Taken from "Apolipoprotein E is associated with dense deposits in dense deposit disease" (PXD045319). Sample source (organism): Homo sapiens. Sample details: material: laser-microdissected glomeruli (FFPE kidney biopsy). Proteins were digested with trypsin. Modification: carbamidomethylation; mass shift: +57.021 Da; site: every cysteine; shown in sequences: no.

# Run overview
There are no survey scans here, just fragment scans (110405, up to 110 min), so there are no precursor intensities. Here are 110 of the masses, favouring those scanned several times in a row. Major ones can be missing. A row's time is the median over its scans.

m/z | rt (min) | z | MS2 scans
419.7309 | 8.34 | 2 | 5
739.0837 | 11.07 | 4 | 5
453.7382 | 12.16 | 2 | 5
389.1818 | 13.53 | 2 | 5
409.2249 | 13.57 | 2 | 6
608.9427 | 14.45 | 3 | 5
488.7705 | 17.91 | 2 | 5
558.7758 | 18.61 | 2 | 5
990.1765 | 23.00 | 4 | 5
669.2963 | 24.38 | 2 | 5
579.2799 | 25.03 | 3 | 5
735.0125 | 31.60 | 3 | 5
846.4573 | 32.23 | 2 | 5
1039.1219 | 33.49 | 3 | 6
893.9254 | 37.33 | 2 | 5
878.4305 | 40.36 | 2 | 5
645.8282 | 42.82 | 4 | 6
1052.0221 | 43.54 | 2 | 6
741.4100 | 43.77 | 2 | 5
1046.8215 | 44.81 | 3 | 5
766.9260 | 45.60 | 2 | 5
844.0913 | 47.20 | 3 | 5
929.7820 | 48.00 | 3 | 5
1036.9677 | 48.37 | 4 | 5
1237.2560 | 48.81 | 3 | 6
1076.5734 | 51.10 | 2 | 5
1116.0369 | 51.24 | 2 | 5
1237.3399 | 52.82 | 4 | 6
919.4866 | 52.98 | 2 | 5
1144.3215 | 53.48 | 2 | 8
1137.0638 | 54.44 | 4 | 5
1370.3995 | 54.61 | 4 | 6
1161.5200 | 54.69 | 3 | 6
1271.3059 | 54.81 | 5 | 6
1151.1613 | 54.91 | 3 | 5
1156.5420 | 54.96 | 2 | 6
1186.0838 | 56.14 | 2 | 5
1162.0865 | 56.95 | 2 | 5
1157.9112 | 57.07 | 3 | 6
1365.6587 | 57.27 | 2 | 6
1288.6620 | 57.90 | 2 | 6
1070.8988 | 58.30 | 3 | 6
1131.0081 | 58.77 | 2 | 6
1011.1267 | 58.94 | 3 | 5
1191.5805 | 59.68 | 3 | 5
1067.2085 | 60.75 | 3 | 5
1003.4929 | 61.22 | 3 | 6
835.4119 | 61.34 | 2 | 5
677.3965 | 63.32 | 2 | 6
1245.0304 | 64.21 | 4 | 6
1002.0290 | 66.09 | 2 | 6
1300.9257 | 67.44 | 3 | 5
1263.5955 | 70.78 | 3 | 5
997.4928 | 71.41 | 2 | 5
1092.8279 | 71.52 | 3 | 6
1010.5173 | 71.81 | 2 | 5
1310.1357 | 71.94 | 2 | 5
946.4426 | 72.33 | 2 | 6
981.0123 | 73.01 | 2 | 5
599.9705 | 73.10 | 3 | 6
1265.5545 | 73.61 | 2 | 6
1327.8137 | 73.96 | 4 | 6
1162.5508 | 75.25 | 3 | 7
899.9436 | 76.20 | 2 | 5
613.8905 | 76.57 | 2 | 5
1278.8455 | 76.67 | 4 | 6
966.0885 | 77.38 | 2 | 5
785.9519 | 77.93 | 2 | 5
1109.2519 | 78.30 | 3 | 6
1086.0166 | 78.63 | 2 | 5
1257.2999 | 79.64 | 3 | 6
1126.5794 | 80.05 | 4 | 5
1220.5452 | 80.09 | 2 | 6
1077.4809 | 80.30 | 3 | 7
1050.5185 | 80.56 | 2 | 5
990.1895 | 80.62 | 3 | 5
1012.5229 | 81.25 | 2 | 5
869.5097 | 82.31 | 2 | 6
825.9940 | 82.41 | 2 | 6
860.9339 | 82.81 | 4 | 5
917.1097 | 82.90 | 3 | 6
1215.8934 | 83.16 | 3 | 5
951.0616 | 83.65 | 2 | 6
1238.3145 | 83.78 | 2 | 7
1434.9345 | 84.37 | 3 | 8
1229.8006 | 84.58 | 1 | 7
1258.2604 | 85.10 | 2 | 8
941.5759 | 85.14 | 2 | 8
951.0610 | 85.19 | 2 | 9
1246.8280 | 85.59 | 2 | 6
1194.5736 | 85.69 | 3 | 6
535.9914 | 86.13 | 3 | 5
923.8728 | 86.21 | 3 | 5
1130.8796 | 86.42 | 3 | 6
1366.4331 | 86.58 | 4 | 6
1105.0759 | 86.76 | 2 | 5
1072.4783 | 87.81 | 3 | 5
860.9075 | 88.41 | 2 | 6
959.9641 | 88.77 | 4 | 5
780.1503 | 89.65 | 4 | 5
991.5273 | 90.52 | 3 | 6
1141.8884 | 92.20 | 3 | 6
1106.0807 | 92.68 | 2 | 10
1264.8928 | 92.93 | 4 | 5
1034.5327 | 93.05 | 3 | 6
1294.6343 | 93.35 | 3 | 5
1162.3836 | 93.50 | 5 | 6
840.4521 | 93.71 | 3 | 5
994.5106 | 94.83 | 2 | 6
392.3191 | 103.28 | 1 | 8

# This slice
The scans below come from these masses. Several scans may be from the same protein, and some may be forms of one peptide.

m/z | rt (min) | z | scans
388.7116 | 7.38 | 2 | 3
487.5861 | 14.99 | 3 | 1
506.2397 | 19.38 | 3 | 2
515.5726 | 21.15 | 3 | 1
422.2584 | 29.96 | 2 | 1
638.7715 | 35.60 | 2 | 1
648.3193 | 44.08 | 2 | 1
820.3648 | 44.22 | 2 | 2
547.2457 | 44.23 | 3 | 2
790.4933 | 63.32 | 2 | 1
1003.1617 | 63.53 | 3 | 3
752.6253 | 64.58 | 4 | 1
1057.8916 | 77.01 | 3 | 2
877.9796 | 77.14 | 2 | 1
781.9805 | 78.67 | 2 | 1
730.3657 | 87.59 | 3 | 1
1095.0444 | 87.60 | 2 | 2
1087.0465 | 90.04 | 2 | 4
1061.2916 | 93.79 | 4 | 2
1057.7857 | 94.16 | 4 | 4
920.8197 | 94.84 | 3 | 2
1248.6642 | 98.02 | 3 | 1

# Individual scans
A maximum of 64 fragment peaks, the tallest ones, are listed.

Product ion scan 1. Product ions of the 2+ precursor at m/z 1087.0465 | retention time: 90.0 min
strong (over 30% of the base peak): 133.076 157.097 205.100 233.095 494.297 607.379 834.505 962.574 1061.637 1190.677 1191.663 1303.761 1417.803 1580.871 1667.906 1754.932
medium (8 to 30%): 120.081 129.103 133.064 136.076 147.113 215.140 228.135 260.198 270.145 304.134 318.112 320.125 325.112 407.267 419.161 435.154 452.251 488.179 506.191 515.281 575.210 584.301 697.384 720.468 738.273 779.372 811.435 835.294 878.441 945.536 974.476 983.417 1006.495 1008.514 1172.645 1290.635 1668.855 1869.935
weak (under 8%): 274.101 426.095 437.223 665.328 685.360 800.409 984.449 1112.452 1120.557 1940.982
Candidate peptides:
- TMADSSYNLEVQNILSFLK: 0.99
Protein: Fermitin family homolog 2 (FERMT2, Q96AC1)
Peak annotations: 147.113 (y1), 260.198 (y2), 407.267 (y3), 494.297 (y4), 607.379 (y5), 720.468 (y6), 834.505 (y7), 962.574 (y8), 1061.637 (y9), 1190.677 (y10), 1303.761 (y11), 1417.803 (y12), 1580.871 (y13), 1667.906 (y14), 1754.932 (y15), 1869.935 (y16), 1940.982 (y17), 233.095 (b2), 304.134 (b3), 419.161 (b4), 506.191 (b5), 983.417 (b9), 1112.452 (b10), 129.103 (y1-H2O), 945.536 (y8-NH3), 1172.645 (y10-H2O), 488.179 (b5-H2O), 575.210 (b6-H2O), 738.273 (b7-H2O), 205.100 (a2), 228.135 (internal NL), 274.101 (internal ADS), 318.112 (internal MAD), 120.081 (immonium F), 136.076 (immonium Y)

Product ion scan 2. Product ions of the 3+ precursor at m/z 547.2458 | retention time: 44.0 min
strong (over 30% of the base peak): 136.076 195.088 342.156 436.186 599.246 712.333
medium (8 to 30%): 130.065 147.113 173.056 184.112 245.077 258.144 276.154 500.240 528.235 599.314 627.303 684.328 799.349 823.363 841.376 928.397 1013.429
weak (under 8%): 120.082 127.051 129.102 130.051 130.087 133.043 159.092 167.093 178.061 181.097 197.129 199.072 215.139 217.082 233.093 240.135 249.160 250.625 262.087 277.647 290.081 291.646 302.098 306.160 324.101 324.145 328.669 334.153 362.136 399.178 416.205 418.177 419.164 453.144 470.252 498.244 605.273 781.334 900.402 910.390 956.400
Candidate peptides:
- GHFWVGDELYCEK: 0.99
Protein: PDZ and LIM domain protein 2 (PDLIM2, Q96JY6)
Peak annotations: 147.113 (y1), 276.154 (y2), 436.186 (y3), 599.246 (y4), 712.333 (y5), 841.376 (y6), 956.400 (y7), 1013.429 (y8), 195.088 (b2), 342.156 (b3), 528.235 (b4), 627.303 (b5), 684.328 (b6), 799.349 (b7), 928.397 (b8), 129.102 (y1-H2O), 130.087 (y1-NH3), 258.144 (y2-H2O), 418.177 (y3-H2O), 419.164 (y3-NH3), 823.363 (y6-H2O), 324.145 (b3-H2O), 781.334 (b7-H2O), 910.390 (b8-H2O), 167.093 (a2), 500.240 (a4), 900.402 (a8), 173.056 (internal GD), 217.082 (internal DE-CO), 245.077 (internal DE), 262.087 (internal CE-CO), 290.081 (internal CE), 302.098 (internal GDE), 306.160 (internal FW-CO), 324.101 (internal YC), 334.153 (internal FW), 453.144 (internal YCE), 120.082 (immonium F), 133.043 (immonium C(cam)), 136.076 (immonium Y), 159.092 (immonium W)

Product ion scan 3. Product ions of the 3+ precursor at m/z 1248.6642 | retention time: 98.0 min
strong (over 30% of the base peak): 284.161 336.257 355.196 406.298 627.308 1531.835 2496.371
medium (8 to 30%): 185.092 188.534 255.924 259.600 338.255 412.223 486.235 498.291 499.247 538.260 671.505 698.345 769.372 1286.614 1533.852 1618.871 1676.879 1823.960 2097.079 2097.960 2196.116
Candidate peptides:
- [Acetyl]-AAVAGSGAAAAPSSLLLVVGSEFGSPGLLTYVLEELER: 0.90
Protein: Microtubule-associated protein 1S (MAP1S, Q66K74)
Peak annotations: 1531.835 (y13), 1618.871 (y14), 185.092 (b2), 284.161 (b3), 355.196 (b4), 412.223 (b5), 499.247 (b6), 627.308 (b8), 698.345 (b9), 769.372 (b10), 538.260 (b7-H2O), 498.291 (internal PSSLL)

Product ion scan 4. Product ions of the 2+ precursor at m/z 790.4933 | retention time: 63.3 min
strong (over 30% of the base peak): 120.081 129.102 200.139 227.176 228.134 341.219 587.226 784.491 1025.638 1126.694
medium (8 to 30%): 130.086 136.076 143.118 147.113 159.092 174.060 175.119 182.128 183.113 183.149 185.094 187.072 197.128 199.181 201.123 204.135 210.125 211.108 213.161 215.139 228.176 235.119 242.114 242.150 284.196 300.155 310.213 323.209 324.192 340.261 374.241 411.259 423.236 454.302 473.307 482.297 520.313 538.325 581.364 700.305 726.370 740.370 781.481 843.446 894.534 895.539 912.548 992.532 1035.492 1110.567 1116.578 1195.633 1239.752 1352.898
Candidate peptides:
- QVILTLQPTLVAVGK: 0.99
Protein: Intercellular adhesion molecule 2 (ICAM2, P13598)
Peak annotations: 147.113 (y1), 204.135 (y2), 374.241 (y4), 473.307 (y5), 784.491 (y8), 912.548 (y9), 1025.638 (y10), 1126.694 (y11), 1239.752 (y12), 228.134 (b2), 341.219 (b3), 454.302 (b4), 129.102 (y1-H2O), 130.086 (y1-NH3), 894.534 (y9-H2O), 895.539 (y9-NH3), 210.125 (b2-H2O), 211.108 (b2-NH3), 323.209 (b3-H2O), 324.192 (b3-NH3), 538.325 (b5-NH3), 200.139 (a2), 781.481 (p-H2O++), 197.128 (internal LT-H2O), 199.181 (internal IL-CO), 213.161 (internal VI), 215.139 (internal LT), 227.176 (internal IL), 242.150 (internal LQ), 284.196 (internal LVA), 411.259 (internal PTLV), 482.297 (internal PTLVA), 581.364 (internal PTLVAV)

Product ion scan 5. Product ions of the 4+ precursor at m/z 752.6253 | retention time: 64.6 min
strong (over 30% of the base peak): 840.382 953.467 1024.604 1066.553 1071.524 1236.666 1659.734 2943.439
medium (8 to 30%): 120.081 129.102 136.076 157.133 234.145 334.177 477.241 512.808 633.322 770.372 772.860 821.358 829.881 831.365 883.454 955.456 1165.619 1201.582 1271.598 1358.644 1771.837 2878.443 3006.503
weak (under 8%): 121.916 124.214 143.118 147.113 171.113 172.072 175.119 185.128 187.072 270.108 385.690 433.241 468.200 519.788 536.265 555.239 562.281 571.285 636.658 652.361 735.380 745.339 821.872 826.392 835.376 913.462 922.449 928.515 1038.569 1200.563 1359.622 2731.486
Candidate peptides:
- DADLRPGDIIVAINGESAEGMLHAEAQSK: 0.99
Protein: PDZ and LIM domain protein 2 (PDLIM2, Q96JY6)
Peak annotations: 147.113 (y1), 234.145 (y2), 433.241 (y4), 562.281 (y5), 633.322 (y6), 770.372 (y7), 385.690 (y7++), 883.454 (y8), 1071.524 (y10), 536.265 (y10++), 1200.563 (y11), 1271.598 (y12), 1358.644 (y13), 772.860 (y15++), 829.881 (y16++), 1771.837 (y17), 187.072 (b2), 571.285 (b5), 840.382 (b8), 953.467 (b9), 477.241 (b9++), 1066.553 (b10), 1165.619 (b11), 1236.666 (b12), 129.102 (y1-H2O), 821.358 (y16-NH3++), 143.118 (internal VA-CO), 157.133 (internal AI-CO), 171.113 (internal VA), 172.072 (internal NG), 185.128 (internal AI), 270.108 (internal PGD)

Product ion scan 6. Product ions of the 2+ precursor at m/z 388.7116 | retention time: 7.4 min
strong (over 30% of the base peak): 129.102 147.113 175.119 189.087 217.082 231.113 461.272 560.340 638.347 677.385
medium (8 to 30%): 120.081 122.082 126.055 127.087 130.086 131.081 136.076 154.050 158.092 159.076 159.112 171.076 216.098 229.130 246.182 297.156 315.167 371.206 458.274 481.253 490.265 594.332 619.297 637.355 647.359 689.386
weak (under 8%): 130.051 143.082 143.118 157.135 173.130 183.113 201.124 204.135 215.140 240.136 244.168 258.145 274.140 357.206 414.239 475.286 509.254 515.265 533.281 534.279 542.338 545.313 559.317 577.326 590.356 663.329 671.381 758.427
Candidate peptides:
- SEVSQVK: 0.98
Protein: Ankycorbin (RAI14, Q9P0K7) (or a close relative)
Peak annotations: 147.113 (y1), 246.182 (y2), 461.272 (y4), 560.340 (y5), 689.386 (y6), 217.082 (b2), 129.102 (y1-H2O), 130.086 (y1-NH3), 189.087 (a2), 297.156 (internal VSQ-H2O), 315.167 (internal VSQ)

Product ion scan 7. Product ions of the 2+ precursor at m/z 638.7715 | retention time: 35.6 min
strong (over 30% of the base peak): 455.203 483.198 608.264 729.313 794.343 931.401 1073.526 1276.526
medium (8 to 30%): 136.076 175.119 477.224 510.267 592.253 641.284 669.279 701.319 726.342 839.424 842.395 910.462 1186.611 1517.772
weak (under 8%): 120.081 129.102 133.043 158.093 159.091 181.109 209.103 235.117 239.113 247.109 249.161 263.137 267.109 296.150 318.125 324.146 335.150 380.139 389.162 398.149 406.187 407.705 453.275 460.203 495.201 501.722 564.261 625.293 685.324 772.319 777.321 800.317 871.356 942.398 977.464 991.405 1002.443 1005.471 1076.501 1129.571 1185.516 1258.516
Candidate peptides:
- [Gln->pyro-Glu]-QYAHWMAACR: 0.99
Protein: Fermitin family homolog 2 (FERMT2, Q96AC1)
Peak annotations: 175.119 (y1), 335.150 (y2), 406.187 (y3), 477.224 (y4), 608.264 (y5), 794.343 (y6), 931.401 (y7), 1002.443 (y8), 501.722 (y8++), 483.198 (b4), 669.279 (b5), 800.317 (b6), 871.356 (b7), 942.398 (b8), 158.093 (y1-NH3), 318.125 (y2-NH3), 389.162 (y3-NH3), 777.321 (y6-NH3), 247.109 (a2), 455.203 (a4), 641.284 (a5), 772.319 (a6), 181.109 (internal AH-CO), 209.103 (internal AH), 296.150 (internal HW-CO), 324.146 (internal HW), 460.203 (internal WMAA), 133.043 (immonium C(cam)), 136.076 (immonium Y), 159.091 (immonium W)
Likely co-fragmented peptide: HEMPPHIYAITDTAYR (3+, m/z 638.98): 267.109 (b2), 398.149 (b3), 495.201 (b4), 510.267 (y4), 592.253 (b5), 625.293 (y5), 726.342 (y6), 729.313 (b6), 839.424 (y7), 842.395 (b7), 910.462 (y8), 1073.526 (y9), 1076.501 (b9), 1186.611 (y10), 1517.772 (y13)

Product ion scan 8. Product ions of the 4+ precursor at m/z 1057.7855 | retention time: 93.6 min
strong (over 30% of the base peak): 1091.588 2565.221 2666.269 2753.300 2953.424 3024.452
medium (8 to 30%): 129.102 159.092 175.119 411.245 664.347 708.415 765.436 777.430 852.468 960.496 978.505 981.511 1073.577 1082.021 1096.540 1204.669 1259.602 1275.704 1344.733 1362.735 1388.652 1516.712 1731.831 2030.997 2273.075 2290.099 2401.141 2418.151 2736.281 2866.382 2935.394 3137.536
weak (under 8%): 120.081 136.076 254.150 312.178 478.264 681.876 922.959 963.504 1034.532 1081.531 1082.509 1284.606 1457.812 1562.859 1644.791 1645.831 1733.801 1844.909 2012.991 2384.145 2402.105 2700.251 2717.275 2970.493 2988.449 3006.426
Candidate peptides:
- KYSVWIGGSILASLSTFQQMWISKQEYDESGPSIVHR: 0.99
Protein: Actin, cytoplasmic 2 (ACTG1, P63261) (or a close relative)
Peak annotations: 175.119 (y1), 312.178 (y2), 411.245 (y3), 708.415 (y6), 765.436 (y7), 852.468 (y8), 981.511 (y9), 1096.540 (y10), 1259.602 (y11), 1388.652 (y12), 1516.712 (y13), 1644.791 (y14), 1731.831 (y15), 1844.909 (y16), 922.959 (y16++), 2030.997 (y17), 1081.531 (y18++), 2290.099 (y19), 2418.151 (y20), 2565.221 (y21), 2666.269 (y22), 2753.300 (y23), 2866.382 (y24), 2953.424 (y25), 3024.452 (y26), 3137.536 (y27), 478.264 (b4), 664.347 (b5), 777.430 (b6), 978.505 (b9), 1091.588 (b10), 1204.669 (b11), 1275.704 (b12), 1362.735 (b13), 681.876 (b13++), 1562.859 (b15), 963.504 (y9-H2O), 2012.991 (y17-H2O), 2273.075 (y19-NH3), 2401.141 (y20-NH3), 2736.281 (y23-NH3), 2935.394 (y25-H2O), 3006.426 (y26-H2O), 960.496 (b9-H2O), 1073.577 (b10-H2O), 1344.733 (b13-H2O), 1457.812 (b14-H2O), 120.081 (immonium F), 136.076 (immonium Y), 159.092 (immonium W)

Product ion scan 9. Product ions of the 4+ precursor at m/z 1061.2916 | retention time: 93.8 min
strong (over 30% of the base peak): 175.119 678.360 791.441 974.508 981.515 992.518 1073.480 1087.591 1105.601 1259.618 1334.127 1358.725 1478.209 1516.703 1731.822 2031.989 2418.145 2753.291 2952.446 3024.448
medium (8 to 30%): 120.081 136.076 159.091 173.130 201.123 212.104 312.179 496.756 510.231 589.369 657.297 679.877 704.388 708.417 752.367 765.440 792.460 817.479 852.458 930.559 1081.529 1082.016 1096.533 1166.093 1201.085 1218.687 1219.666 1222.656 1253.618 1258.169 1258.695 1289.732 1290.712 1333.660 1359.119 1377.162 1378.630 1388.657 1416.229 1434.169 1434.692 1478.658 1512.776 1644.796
Against scan 8, the neutral mass is about 14.02 Da heavier. Shared peaks include that scan's y12, y13, y14, y15, y18++, y20, y23 and y26. Shifted by that mass: that scan's b5 to 678.360, b6 to 791.441, b9 to 992.518, b10 to 1105.601, b11 to 1218.687.
Candidate peptides:
- K[Methyl]YSVWIGGSILASLSTFQQMWISKQEYDESGPSIVHR: 0.85
Protein: Actin, cytoplasmic 2 (ACTG1, P63261) (or a close relative)
Peak annotations: 175.119 (y1), 312.179 (y2), 708.417 (y6), 765.440 (y7), 852.458 (y8), 981.515 (y9), 1096.533 (y10), 1259.618 (y11), 1388.657 (y12), 1516.703 (y13), 1644.796 (y14), 1731.822 (y15), 1081.529 (y18++), 2418.145 (y20), 1333.660 (y22++), 2753.291 (y23), 1377.162 (y23++), 3024.448 (y26), 678.360 (b5), 791.441 (b6), 992.518 (b9), 496.756 (b9++), 1105.601 (b10), 1218.687 (b11), 1289.732 (b12), 1201.085 (y20-NH3++), 974.508 (b9-H2O), 1087.591 (b10-H2O), 1358.725 (b13-H2O), 679.877 (b13-H2O++), 173.130 (internal SI-CO), 201.123 (internal SI), 120.081 (immonium F), 136.076 (immonium Y), 159.091 (immonium W)

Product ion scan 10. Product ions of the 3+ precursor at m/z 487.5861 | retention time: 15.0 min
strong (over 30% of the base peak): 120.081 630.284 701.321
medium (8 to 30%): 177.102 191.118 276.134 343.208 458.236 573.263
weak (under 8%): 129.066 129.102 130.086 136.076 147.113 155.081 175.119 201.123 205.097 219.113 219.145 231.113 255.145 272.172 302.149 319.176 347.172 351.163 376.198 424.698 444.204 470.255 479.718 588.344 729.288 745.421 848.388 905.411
Candidate peptides:
- SGLVKAGFAGDDAPR: 0.99
Protein: Actin, alpha cardiac muscle 1 (ACTC1, P68032) (or a close relative)
Peak annotations: 175.119 (y1), 272.172 (y2), 343.208 (y3), 458.236 (y4), 573.263 (y5), 630.284 (y6), 701.321 (y7), 351.163 (y7++), 848.388 (y8), 424.698 (y8++), 905.411 (y9), 255.145 (y2-NH3), 444.204 (y9-H2O++), 479.718 (y10-H2O++), 129.066 (internal AG), 177.102 (internal GF-CO), 191.118 (internal FA-CO), 205.097 (internal GF), 219.113 (internal FA), 276.134 (internal AGF), 347.172 (internal AGFA), 120.081 (immonium F)

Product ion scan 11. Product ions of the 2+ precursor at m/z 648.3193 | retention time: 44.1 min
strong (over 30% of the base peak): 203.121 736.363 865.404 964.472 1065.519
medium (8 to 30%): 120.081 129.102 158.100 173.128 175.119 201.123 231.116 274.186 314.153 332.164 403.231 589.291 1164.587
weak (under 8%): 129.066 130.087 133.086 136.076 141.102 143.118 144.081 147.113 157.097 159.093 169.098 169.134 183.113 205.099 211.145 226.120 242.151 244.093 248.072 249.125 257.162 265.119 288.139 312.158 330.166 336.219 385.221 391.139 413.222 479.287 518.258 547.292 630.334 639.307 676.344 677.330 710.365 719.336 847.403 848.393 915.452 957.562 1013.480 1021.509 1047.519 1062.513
Candidate peptides:
- MVTVEFADEVR: 0.99
Protein: Fermitin family homolog 2 (FERMT2, Q96AC1)
Peak annotations: 175.119 (y1), 274.186 (y2), 403.231 (y3), 518.258 (y4), 589.291 (y5), 736.363 (y6), 865.404 (y7), 964.472 (y8), 1065.519 (y9), 1164.587 (y10), 231.116 (b2), 332.164 (b3), 257.162 (y2-NH3), 385.221 (y3-H2O), 719.336 (y6-NH3), 847.403 (y7-H2O), 1047.519 (y9-H2O), 314.153 (b3-H2O), 413.222 (b4-H2O), 203.121 (a2), 639.307 (p-H2O++), 173.128 (internal VT-CO), 183.113 (internal VT-H2O), 201.123 (internal VT), 312.158 (internal TVE-H2O), 330.166 (internal TVE), 120.081 (immonium F)

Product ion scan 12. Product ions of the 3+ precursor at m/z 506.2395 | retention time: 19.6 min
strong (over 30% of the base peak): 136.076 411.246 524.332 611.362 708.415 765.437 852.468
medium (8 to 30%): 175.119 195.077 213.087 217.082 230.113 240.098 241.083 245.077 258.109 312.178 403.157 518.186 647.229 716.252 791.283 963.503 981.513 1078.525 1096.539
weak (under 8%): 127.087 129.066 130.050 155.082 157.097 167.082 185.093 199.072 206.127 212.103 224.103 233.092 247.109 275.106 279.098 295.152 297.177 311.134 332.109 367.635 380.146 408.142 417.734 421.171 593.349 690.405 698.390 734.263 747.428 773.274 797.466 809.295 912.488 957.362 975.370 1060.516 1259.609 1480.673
Compared with scan 8, the neutral mass is about 2711.42 Da lighter. The peaks in common include scan 8's y2, y3, y6, y7, y8, y9, y10 and y11.
Candidate peptides:
- QEYDESGPSIVHR: 0.99
Protein: Actin, cytoplasmic 2 (ACTG1, P63261) (or a close relative)
Peak annotations: 175.119 (y1), 312.178 (y2), 411.246 (y3), 206.127 (y3++), 524.332 (y4), 611.362 (y5), 708.415 (y6), 765.437 (y7), 852.468 (y8), 981.513 (y9), 1096.539 (y10), 1259.609 (y11), 258.109 (b2), 421.171 (b3), 809.295 (b7), 295.152 (y2-NH3), 593.349 (y5-H2O), 297.177 (y5-H2O++), 690.405 (y6-H2O), 747.428 (y7-H2O), 417.734 (y8-H2O++), 963.503 (y9-H2O), 1078.525 (y10-H2O), 240.098 (b2-H2O), 241.083 (b2-NH3), 403.157 (b3-H2O), 518.186 (b4-H2O), 647.229 (b5-H2O), 734.263 (b6-H2O), 791.283 (b7-H2O), 975.370 (b9-H2O), 230.113 (a2), 127.087 (internal GP-CO), 155.082 (internal GP), 157.097 (internal PS-CO), 167.082 (internal PS-H2O), 185.093 (internal PS), 199.072 (internal ES-H2O), 217.082 (internal ES), 245.077 (internal DE), 279.098 (internal YD), 332.109 (internal DES), 408.142 (internal EYD), 136.076 (immonium Y)

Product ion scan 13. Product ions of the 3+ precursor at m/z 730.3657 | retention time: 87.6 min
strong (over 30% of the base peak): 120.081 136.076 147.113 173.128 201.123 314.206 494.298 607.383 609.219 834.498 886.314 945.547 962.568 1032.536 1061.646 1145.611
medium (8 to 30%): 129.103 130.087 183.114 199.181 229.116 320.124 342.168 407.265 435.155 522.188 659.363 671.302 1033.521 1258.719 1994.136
Against scan 1, this peptide measures about 16.00 Da heavier. The peaks in common include scan 1's y1, y3, y4, y5, y8 and y9. Moved by the same mass: that scan's b3 to 320.124, b4 to 435.155, b5 to 522.188.
Candidate peptides:
- TM[Oxidation]ADSSYNLEVQNILSFLK: 0.99
Protein: Fermitin family homolog 2 (FERMT2, Q96AC1)
Peak annotations: 147.113 (y1), 407.265 (y3), 494.298 (y4), 607.383 (y5), 962.568 (y8), 1061.646 (y9), 320.124 (b3), 435.155 (b4), 522.188 (b5), 609.219 (b6), 129.103 (y1-H2O), 130.087 (y1-NH3), 945.547 (y8-NH3), 173.128 (internal LS-CO), 183.114 (internal LS-H2O), 201.123 (internal LS), 314.206 (internal ILS), 120.081 (immonium F), 136.076 (immonium Y)

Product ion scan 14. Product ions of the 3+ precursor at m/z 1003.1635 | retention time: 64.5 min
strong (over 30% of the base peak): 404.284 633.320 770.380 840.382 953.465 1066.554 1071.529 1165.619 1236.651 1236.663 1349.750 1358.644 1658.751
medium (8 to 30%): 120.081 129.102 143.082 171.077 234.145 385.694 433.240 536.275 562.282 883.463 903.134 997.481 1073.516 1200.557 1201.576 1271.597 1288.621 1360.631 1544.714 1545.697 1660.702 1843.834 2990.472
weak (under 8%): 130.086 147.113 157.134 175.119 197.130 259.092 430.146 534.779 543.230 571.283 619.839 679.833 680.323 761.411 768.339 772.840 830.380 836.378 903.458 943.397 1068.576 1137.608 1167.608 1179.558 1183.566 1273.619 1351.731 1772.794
The same neutral mass as scan 5, at another charge and at about the same time. Recurring here: scan 5's y7, y7++, y8, y10, y10++, y11, y12 and y13.
Candidate peptides:
- DADLRPGDIIVAINGESAEGMLHAEAQSK: 0.99
Protein: PDZ and LIM domain protein 2 (PDLIM2, Q96JY6)
Peak annotations: 147.113 (y1), 234.145 (y2), 433.240 (y4), 562.282 (y5), 633.320 (y6), 770.380 (y7), 385.694 (y7++), 883.463 (y8), 1071.529 (y10), 536.275 (y10++), 1200.557 (y11), 1271.597 (y12), 1358.644 (y13), 679.833 (y13++), 1544.714 (y15), 772.840 (y15++), 1658.751 (y16), 571.283 (b5), 840.382 (b8), 953.465 (b9), 1066.554 (b10), 1165.619 (b11), 1236.663 (b12), 1349.750 (b13), 997.481 (b20++), 129.102 (y1-H2O), 130.086 (y1-NH3), 1288.621 (y25-NH3++), 1179.558 (b23-NH3++)

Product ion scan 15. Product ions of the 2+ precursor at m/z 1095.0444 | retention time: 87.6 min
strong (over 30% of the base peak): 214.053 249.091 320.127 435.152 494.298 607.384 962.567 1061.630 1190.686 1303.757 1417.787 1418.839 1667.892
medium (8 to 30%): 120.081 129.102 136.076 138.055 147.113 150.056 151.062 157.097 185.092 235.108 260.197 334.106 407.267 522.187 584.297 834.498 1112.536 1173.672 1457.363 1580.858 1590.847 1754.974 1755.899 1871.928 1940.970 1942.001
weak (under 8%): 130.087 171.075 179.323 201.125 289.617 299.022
The same neutral mass as scan 13, in a different charge state and at about the same time. Shared peaks include scan 13's b4, b5, y1, y3, y4, y5, y8 and y9.
Candidate peptides:
- TM[Oxidation]ADSSYNLEVQNILSFLK: 0.99
Protein: Fermitin family homolog 2 (FERMT2, Q96AC1)
Peak annotations: 147.113 (y1), 260.197 (y2), 407.267 (y3), 494.298 (y4), 607.384 (y5), 834.498 (y7), 962.567 (y8), 1061.630 (y9), 1190.686 (y10), 1303.757 (y11), 1417.787 (y12), 1580.858 (y13), 1667.892 (y14), 1940.970 (y17), 249.091 (b2), 320.127 (b3), 435.152 (b4), 522.187 (b5), 129.102 (y1-H2O), 130.087 (y1-NH3), 1173.672 (y10-NH3), 185.092 (b2-CH4SO), 201.125 (internal LS), 235.108 (internal SF), 334.106 (internal M[Oxidation]AD), 120.081 (immonium F), 136.076 (immonium Y)

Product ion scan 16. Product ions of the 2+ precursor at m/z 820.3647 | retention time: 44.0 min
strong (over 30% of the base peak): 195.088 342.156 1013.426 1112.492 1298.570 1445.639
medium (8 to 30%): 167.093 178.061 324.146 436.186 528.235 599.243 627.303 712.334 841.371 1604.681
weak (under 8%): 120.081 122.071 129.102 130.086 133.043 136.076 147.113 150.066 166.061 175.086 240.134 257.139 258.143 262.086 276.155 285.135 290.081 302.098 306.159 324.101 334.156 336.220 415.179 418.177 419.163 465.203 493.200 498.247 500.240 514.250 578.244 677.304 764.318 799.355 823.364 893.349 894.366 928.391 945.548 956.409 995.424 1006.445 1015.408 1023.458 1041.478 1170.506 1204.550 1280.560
Same neutral mass as scan 2, at another charge and at about the same time. Recurring here: scan 2's y1, y2, y3, y4, y5, y6, y7 and y8.
Candidate peptides:
- GHFWVGDELYCEK: 0.99
Protein: PDZ and LIM domain protein 2 (PDLIM2, Q96JY6)
Peak annotations: 147.113 (y1), 276.155 (y2), 436.186 (y3), 599.243 (y4), 712.334 (y5), 841.371 (y6), 956.409 (y7), 1013.426 (y8), 1112.492 (y9), 1298.570 (y10), 1445.639 (y11), 195.088 (b2), 342.156 (b3), 528.235 (b4), 627.303 (b5), 799.355 (b7), 928.391 (b8), 1041.478 (b9), 1204.550 (b10), 129.102 (y1-H2O), 130.086 (y1-NH3), 258.143 (y2-H2O), 418.177 (y3-H2O), 419.163 (y3-NH3), 823.364 (y6-H2O), 995.424 (y8-H2O), 1280.560 (y10-H2O), 324.146 (b3-H2O), 1023.458 (b9-H2O), 167.093 (a2), 500.240 (a4), 257.139 (internal HF-CO), 262.086 (internal CE-CO), 285.135 (internal HF), 290.081 (internal CE), 302.098 (internal GDE), 306.159 (internal FW-CO), 324.101 (internal YC), 334.156 (internal FW), 415.179 (internal GDEL), 120.081 (immonium F), 133.043 (immonium C(cam)), 136.076 (immonium Y)

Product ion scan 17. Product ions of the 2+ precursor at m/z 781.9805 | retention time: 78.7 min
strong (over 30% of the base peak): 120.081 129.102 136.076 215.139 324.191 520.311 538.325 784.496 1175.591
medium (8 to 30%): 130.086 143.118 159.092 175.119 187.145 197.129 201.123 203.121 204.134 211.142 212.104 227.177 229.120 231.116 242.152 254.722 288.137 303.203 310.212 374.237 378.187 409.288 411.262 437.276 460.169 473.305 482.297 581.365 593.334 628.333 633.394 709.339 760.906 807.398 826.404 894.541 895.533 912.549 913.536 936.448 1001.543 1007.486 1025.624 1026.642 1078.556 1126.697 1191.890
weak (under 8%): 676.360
Against scan 4, the neutral mass is about 17.03 Da lighter. Recurring here: scan 4's y2, y4, y5, y8, y9, y10 and y11. Moved by the same mass: scan 4's b3 to 324.191, b4 to 437.276.
Candidate peptides:
- [Gln->pyro-Glu]-QVILTLQPTLVAVGK: 0.99
Protein: Intercellular adhesion molecule 2 (ICAM2, P13598)
Peak annotations: 204.134 (y2), 303.203 (y3), 374.237 (y4), 473.305 (y5), 784.496 (y8), 912.549 (y9), 1025.624 (y10), 1126.697 (y11), 324.191 (b3), 437.276 (b4), 538.325 (b5), 129.102 (y1-H2O), 130.086 (y1-NH3), 894.541 (y9-H2O), 895.533 (y9-NH3), 520.311 (b5-H2O), 633.394 (b6-H2O), 411.262 (internal PTLV), 482.297 (internal PTLVA), 581.365 (internal PTLVAV)

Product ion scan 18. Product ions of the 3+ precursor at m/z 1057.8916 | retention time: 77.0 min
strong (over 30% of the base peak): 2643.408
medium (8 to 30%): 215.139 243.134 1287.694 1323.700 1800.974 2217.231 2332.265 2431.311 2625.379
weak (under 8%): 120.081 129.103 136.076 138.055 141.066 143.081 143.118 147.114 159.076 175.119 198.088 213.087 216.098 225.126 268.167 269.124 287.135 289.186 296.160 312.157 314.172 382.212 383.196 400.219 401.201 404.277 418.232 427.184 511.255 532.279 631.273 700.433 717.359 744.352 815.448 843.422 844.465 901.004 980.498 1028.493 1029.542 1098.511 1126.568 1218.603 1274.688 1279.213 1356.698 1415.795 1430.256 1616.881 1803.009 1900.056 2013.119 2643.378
Candidate peptides:
- ELASQPDVDGFLVGGASLKPEFVDIINAK[Methyl]Q: 0.85
Protein: Triosephosphate isomerase (TPI1, P60174)
Peak annotations: 289.186 (y2), 700.433 (y6), 815.448 (y7), 1287.694 (y11), 1415.795 (y12), 1800.974 (y17), 901.004 (y17++), 1900.056 (y18), 2013.119 (y19), 2217.231 (y21), 2332.265 (y22), 2431.311 (y23), 2643.408 (y25), 243.134 (b2), 314.172 (b3), 401.201 (b4), 2625.379 (y25-H2O), 225.126 (b2-H2O), 296.160 (b3-H2O), 383.196 (b4-H2O), 511.255 (b5-H2O), 215.139 (a2), 141.066 (internal AS-H2O), 159.076 (internal AS), 198.088 (internal SQ-H2O), 213.087 (internal PD), 216.098 (internal SQ), 269.124 (internal ASQ-H2O), 287.135 (internal ASQ), 312.157 (internal PDV), 400.219 (internal LASQ), 427.184 (internal PDVD), 631.273 (internal PDVDGF), 120.081 (immonium F)

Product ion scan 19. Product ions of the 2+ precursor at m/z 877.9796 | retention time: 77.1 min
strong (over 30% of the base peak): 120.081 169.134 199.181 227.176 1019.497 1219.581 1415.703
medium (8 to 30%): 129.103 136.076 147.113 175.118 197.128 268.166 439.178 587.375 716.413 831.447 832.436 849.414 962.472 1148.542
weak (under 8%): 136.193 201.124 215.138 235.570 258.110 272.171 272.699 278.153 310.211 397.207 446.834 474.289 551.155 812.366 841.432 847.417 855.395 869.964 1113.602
Candidate peptides:
- LLIPVAEGMN[Deamidated]EIWLR: 0.99
Protein: Fermitin family homolog 2 (FERMT2, Q96AC1)
Peak annotations: 175.118 (y1), 474.289 (y3), 587.375 (y4), 716.413 (y5), 831.447 (y6), 962.472 (y7), 1019.497 (y8), 1148.542 (y9), 1219.581 (y10), 1415.703 (y12), 227.176 (b2), 199.181 (a2), 169.134 (internal PV-CO), 197.128 (internal PV), 258.110 (internal AEG), 268.166 (internal PVA), 310.211 (internal IPV), 397.207 (internal PVAE)

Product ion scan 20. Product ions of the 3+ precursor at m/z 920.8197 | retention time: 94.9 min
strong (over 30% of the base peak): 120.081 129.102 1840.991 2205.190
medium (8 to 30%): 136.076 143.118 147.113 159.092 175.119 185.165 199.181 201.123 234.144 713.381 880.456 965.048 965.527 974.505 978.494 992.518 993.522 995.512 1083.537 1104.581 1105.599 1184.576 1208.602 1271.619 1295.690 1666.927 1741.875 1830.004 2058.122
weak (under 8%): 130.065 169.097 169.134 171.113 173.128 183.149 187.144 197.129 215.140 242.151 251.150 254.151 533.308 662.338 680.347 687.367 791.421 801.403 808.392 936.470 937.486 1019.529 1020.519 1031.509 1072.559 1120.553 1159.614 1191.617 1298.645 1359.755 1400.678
Candidate peptides: none found

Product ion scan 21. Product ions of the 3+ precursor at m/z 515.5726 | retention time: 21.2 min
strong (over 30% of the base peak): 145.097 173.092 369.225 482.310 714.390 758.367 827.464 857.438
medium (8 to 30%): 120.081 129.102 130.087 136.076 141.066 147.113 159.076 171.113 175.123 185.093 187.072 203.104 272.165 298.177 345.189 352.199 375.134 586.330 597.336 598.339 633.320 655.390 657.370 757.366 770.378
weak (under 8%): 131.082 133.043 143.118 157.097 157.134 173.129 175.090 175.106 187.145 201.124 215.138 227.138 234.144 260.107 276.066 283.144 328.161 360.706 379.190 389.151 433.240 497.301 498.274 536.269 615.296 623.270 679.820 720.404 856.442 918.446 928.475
Against scan 14, this peptide measures about 1462.77 Da lighter. Recurring here: scan 14's y1, y2, y4, y6, y7, y10++ and y13++.
Candidate peptides:
- GESAEGMLHAEAQSK: 0.85
Protein: PDZ and LIM domain protein 2 (PDLIM2, Q96JY6)
Peak annotations: 147.113 (y1), 234.144 (y2), 433.240 (y4), 633.320 (y6), 770.378 (y7), 536.269 (y10++), 679.820 (y13++), 187.072 (b2), 129.102 (y1-H2O), 130.087 (y1-NH3), 173.092 (y3-NH3++), 159.076 (a2)

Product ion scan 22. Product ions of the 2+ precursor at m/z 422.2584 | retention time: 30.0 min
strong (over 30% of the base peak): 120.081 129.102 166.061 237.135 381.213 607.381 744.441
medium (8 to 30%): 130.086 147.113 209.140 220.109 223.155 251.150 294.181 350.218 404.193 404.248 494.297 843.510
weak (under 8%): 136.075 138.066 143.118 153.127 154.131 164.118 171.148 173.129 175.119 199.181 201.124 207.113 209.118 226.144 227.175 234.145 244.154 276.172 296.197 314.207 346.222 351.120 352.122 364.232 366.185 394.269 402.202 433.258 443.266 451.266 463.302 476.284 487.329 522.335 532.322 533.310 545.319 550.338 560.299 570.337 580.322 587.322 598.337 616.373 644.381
Candidate peptides:
- VHIISFK: 0.99
Protein: Glycine amidinotransferase, mitochondrial (GATM, P50440)
Peak annotations: 147.113 (y1), 294.181 (y2), 381.213 (y3), 494.297 (y4), 607.381 (y5), 744.441 (y6), 237.135 (b2), 350.218 (b3), 463.302 (b4), 550.338 (b5), 129.102 (y1-H2O), 130.086 (y1-NH3), 276.172 (y2-H2O), 476.284 (y4-H2O), 532.322 (b5-H2O), 209.140 (a2), 843.510 (p), 173.129 (internal IS-CO), 199.181 (internal II-CO), 201.124 (internal IS), 223.155 (internal HI-CO), 227.175 (internal II), 251.150 (internal HI), 296.197 (internal IIS-H2O), 314.207 (internal IIS), 364.232 (internal HII), 451.266 (internal HIIS), 120.081 (immonium F)

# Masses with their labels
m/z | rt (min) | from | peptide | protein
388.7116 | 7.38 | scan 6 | SEVSQVK | RAI14 (or a close relative)
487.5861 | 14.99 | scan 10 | SGLVKAGFAGDDAPR | ACTC1 (or a close relative)
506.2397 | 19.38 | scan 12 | QEYDESGPSIVHR | ACTG1 (or a close relative)
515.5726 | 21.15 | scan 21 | GESAEGMLHAEAQSK | PDLIM2
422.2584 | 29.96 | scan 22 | VHIISFK | GATM
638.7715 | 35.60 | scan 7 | [Gln->pyro-Glu]-QYAHWMAACR | FERMT2
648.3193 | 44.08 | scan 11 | MVTVEFADEVR | FERMT2
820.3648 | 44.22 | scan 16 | GHFWVGDELYCEK | PDLIM2
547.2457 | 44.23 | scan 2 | GHFWVGDELYCEK | PDLIM2
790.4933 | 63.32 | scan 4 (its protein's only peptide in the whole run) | QVILTLQPTLVAVGK | ICAM2 (rests on one peptide)
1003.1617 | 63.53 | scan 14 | DADLRPGDIIVAINGESAEGMLHAEAQSK | PDLIM2
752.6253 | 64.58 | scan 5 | DADLRPGDIIVAINGESAEGMLHAEAQSK | PDLIM2
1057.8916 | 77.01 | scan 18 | ELASQPDVDGFLVGGASLKPEFVDIINAK[Methyl]Q | TPI1
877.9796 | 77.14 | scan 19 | LLIPVAEGMN[Deamidated]EIWLR | FERMT2
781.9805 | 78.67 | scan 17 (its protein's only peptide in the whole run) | [Gln->pyro-Glu]-QVILTLQPTLVAVGK | ICAM2 (rests on one peptide)
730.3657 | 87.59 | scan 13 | TM[Oxidation]ADSSYNLEVQNILSFLK | FERMT2
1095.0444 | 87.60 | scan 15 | TM[Oxidation]ADSSYNLEVQNILSFLK | FERMT2
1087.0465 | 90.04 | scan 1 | TMADSSYNLEVQNILSFLK | FERMT2
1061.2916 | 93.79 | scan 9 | K[Methyl]YSVWIGGSILASLSTFQQMWISKQEYDESGPSIVHR | ACTG1 (or a close relative)
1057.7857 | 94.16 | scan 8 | KYSVWIGGSILASLSTFQQMWISKQEYDESGPSIVHR | ACTG1 (or a close relative)
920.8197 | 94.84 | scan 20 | unknown | -
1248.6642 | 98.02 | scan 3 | [Acetyl]-AAVAGSGAAAAPSSLLLVVGSEFGSPGLLTYVLEELER | MAP1S

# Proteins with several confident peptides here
- Scans 1, 7, 11, 13, 15 and 19: 4 peptides of Fermitin family homolog 2 (FERMT2, Q96AC1). These scans cover residues 443-457, 463-472, 479-497 and 623-633 of its 680 residues.
- Scans 2, 5, 14, 16 and 21: 3 peptides of PDZ and LIM domain protein 2 (PDLIM2, Q96JY6). These scans cover residues 40-68 and 324-336 of its 352 residues.
- Scans 8, 9 and 12: 2 peptides of Actin, cytoplasmic 2 (ACTG1, P63261). These scans cover residues 336-372 of its 375 residues. Each could also come from a close relative.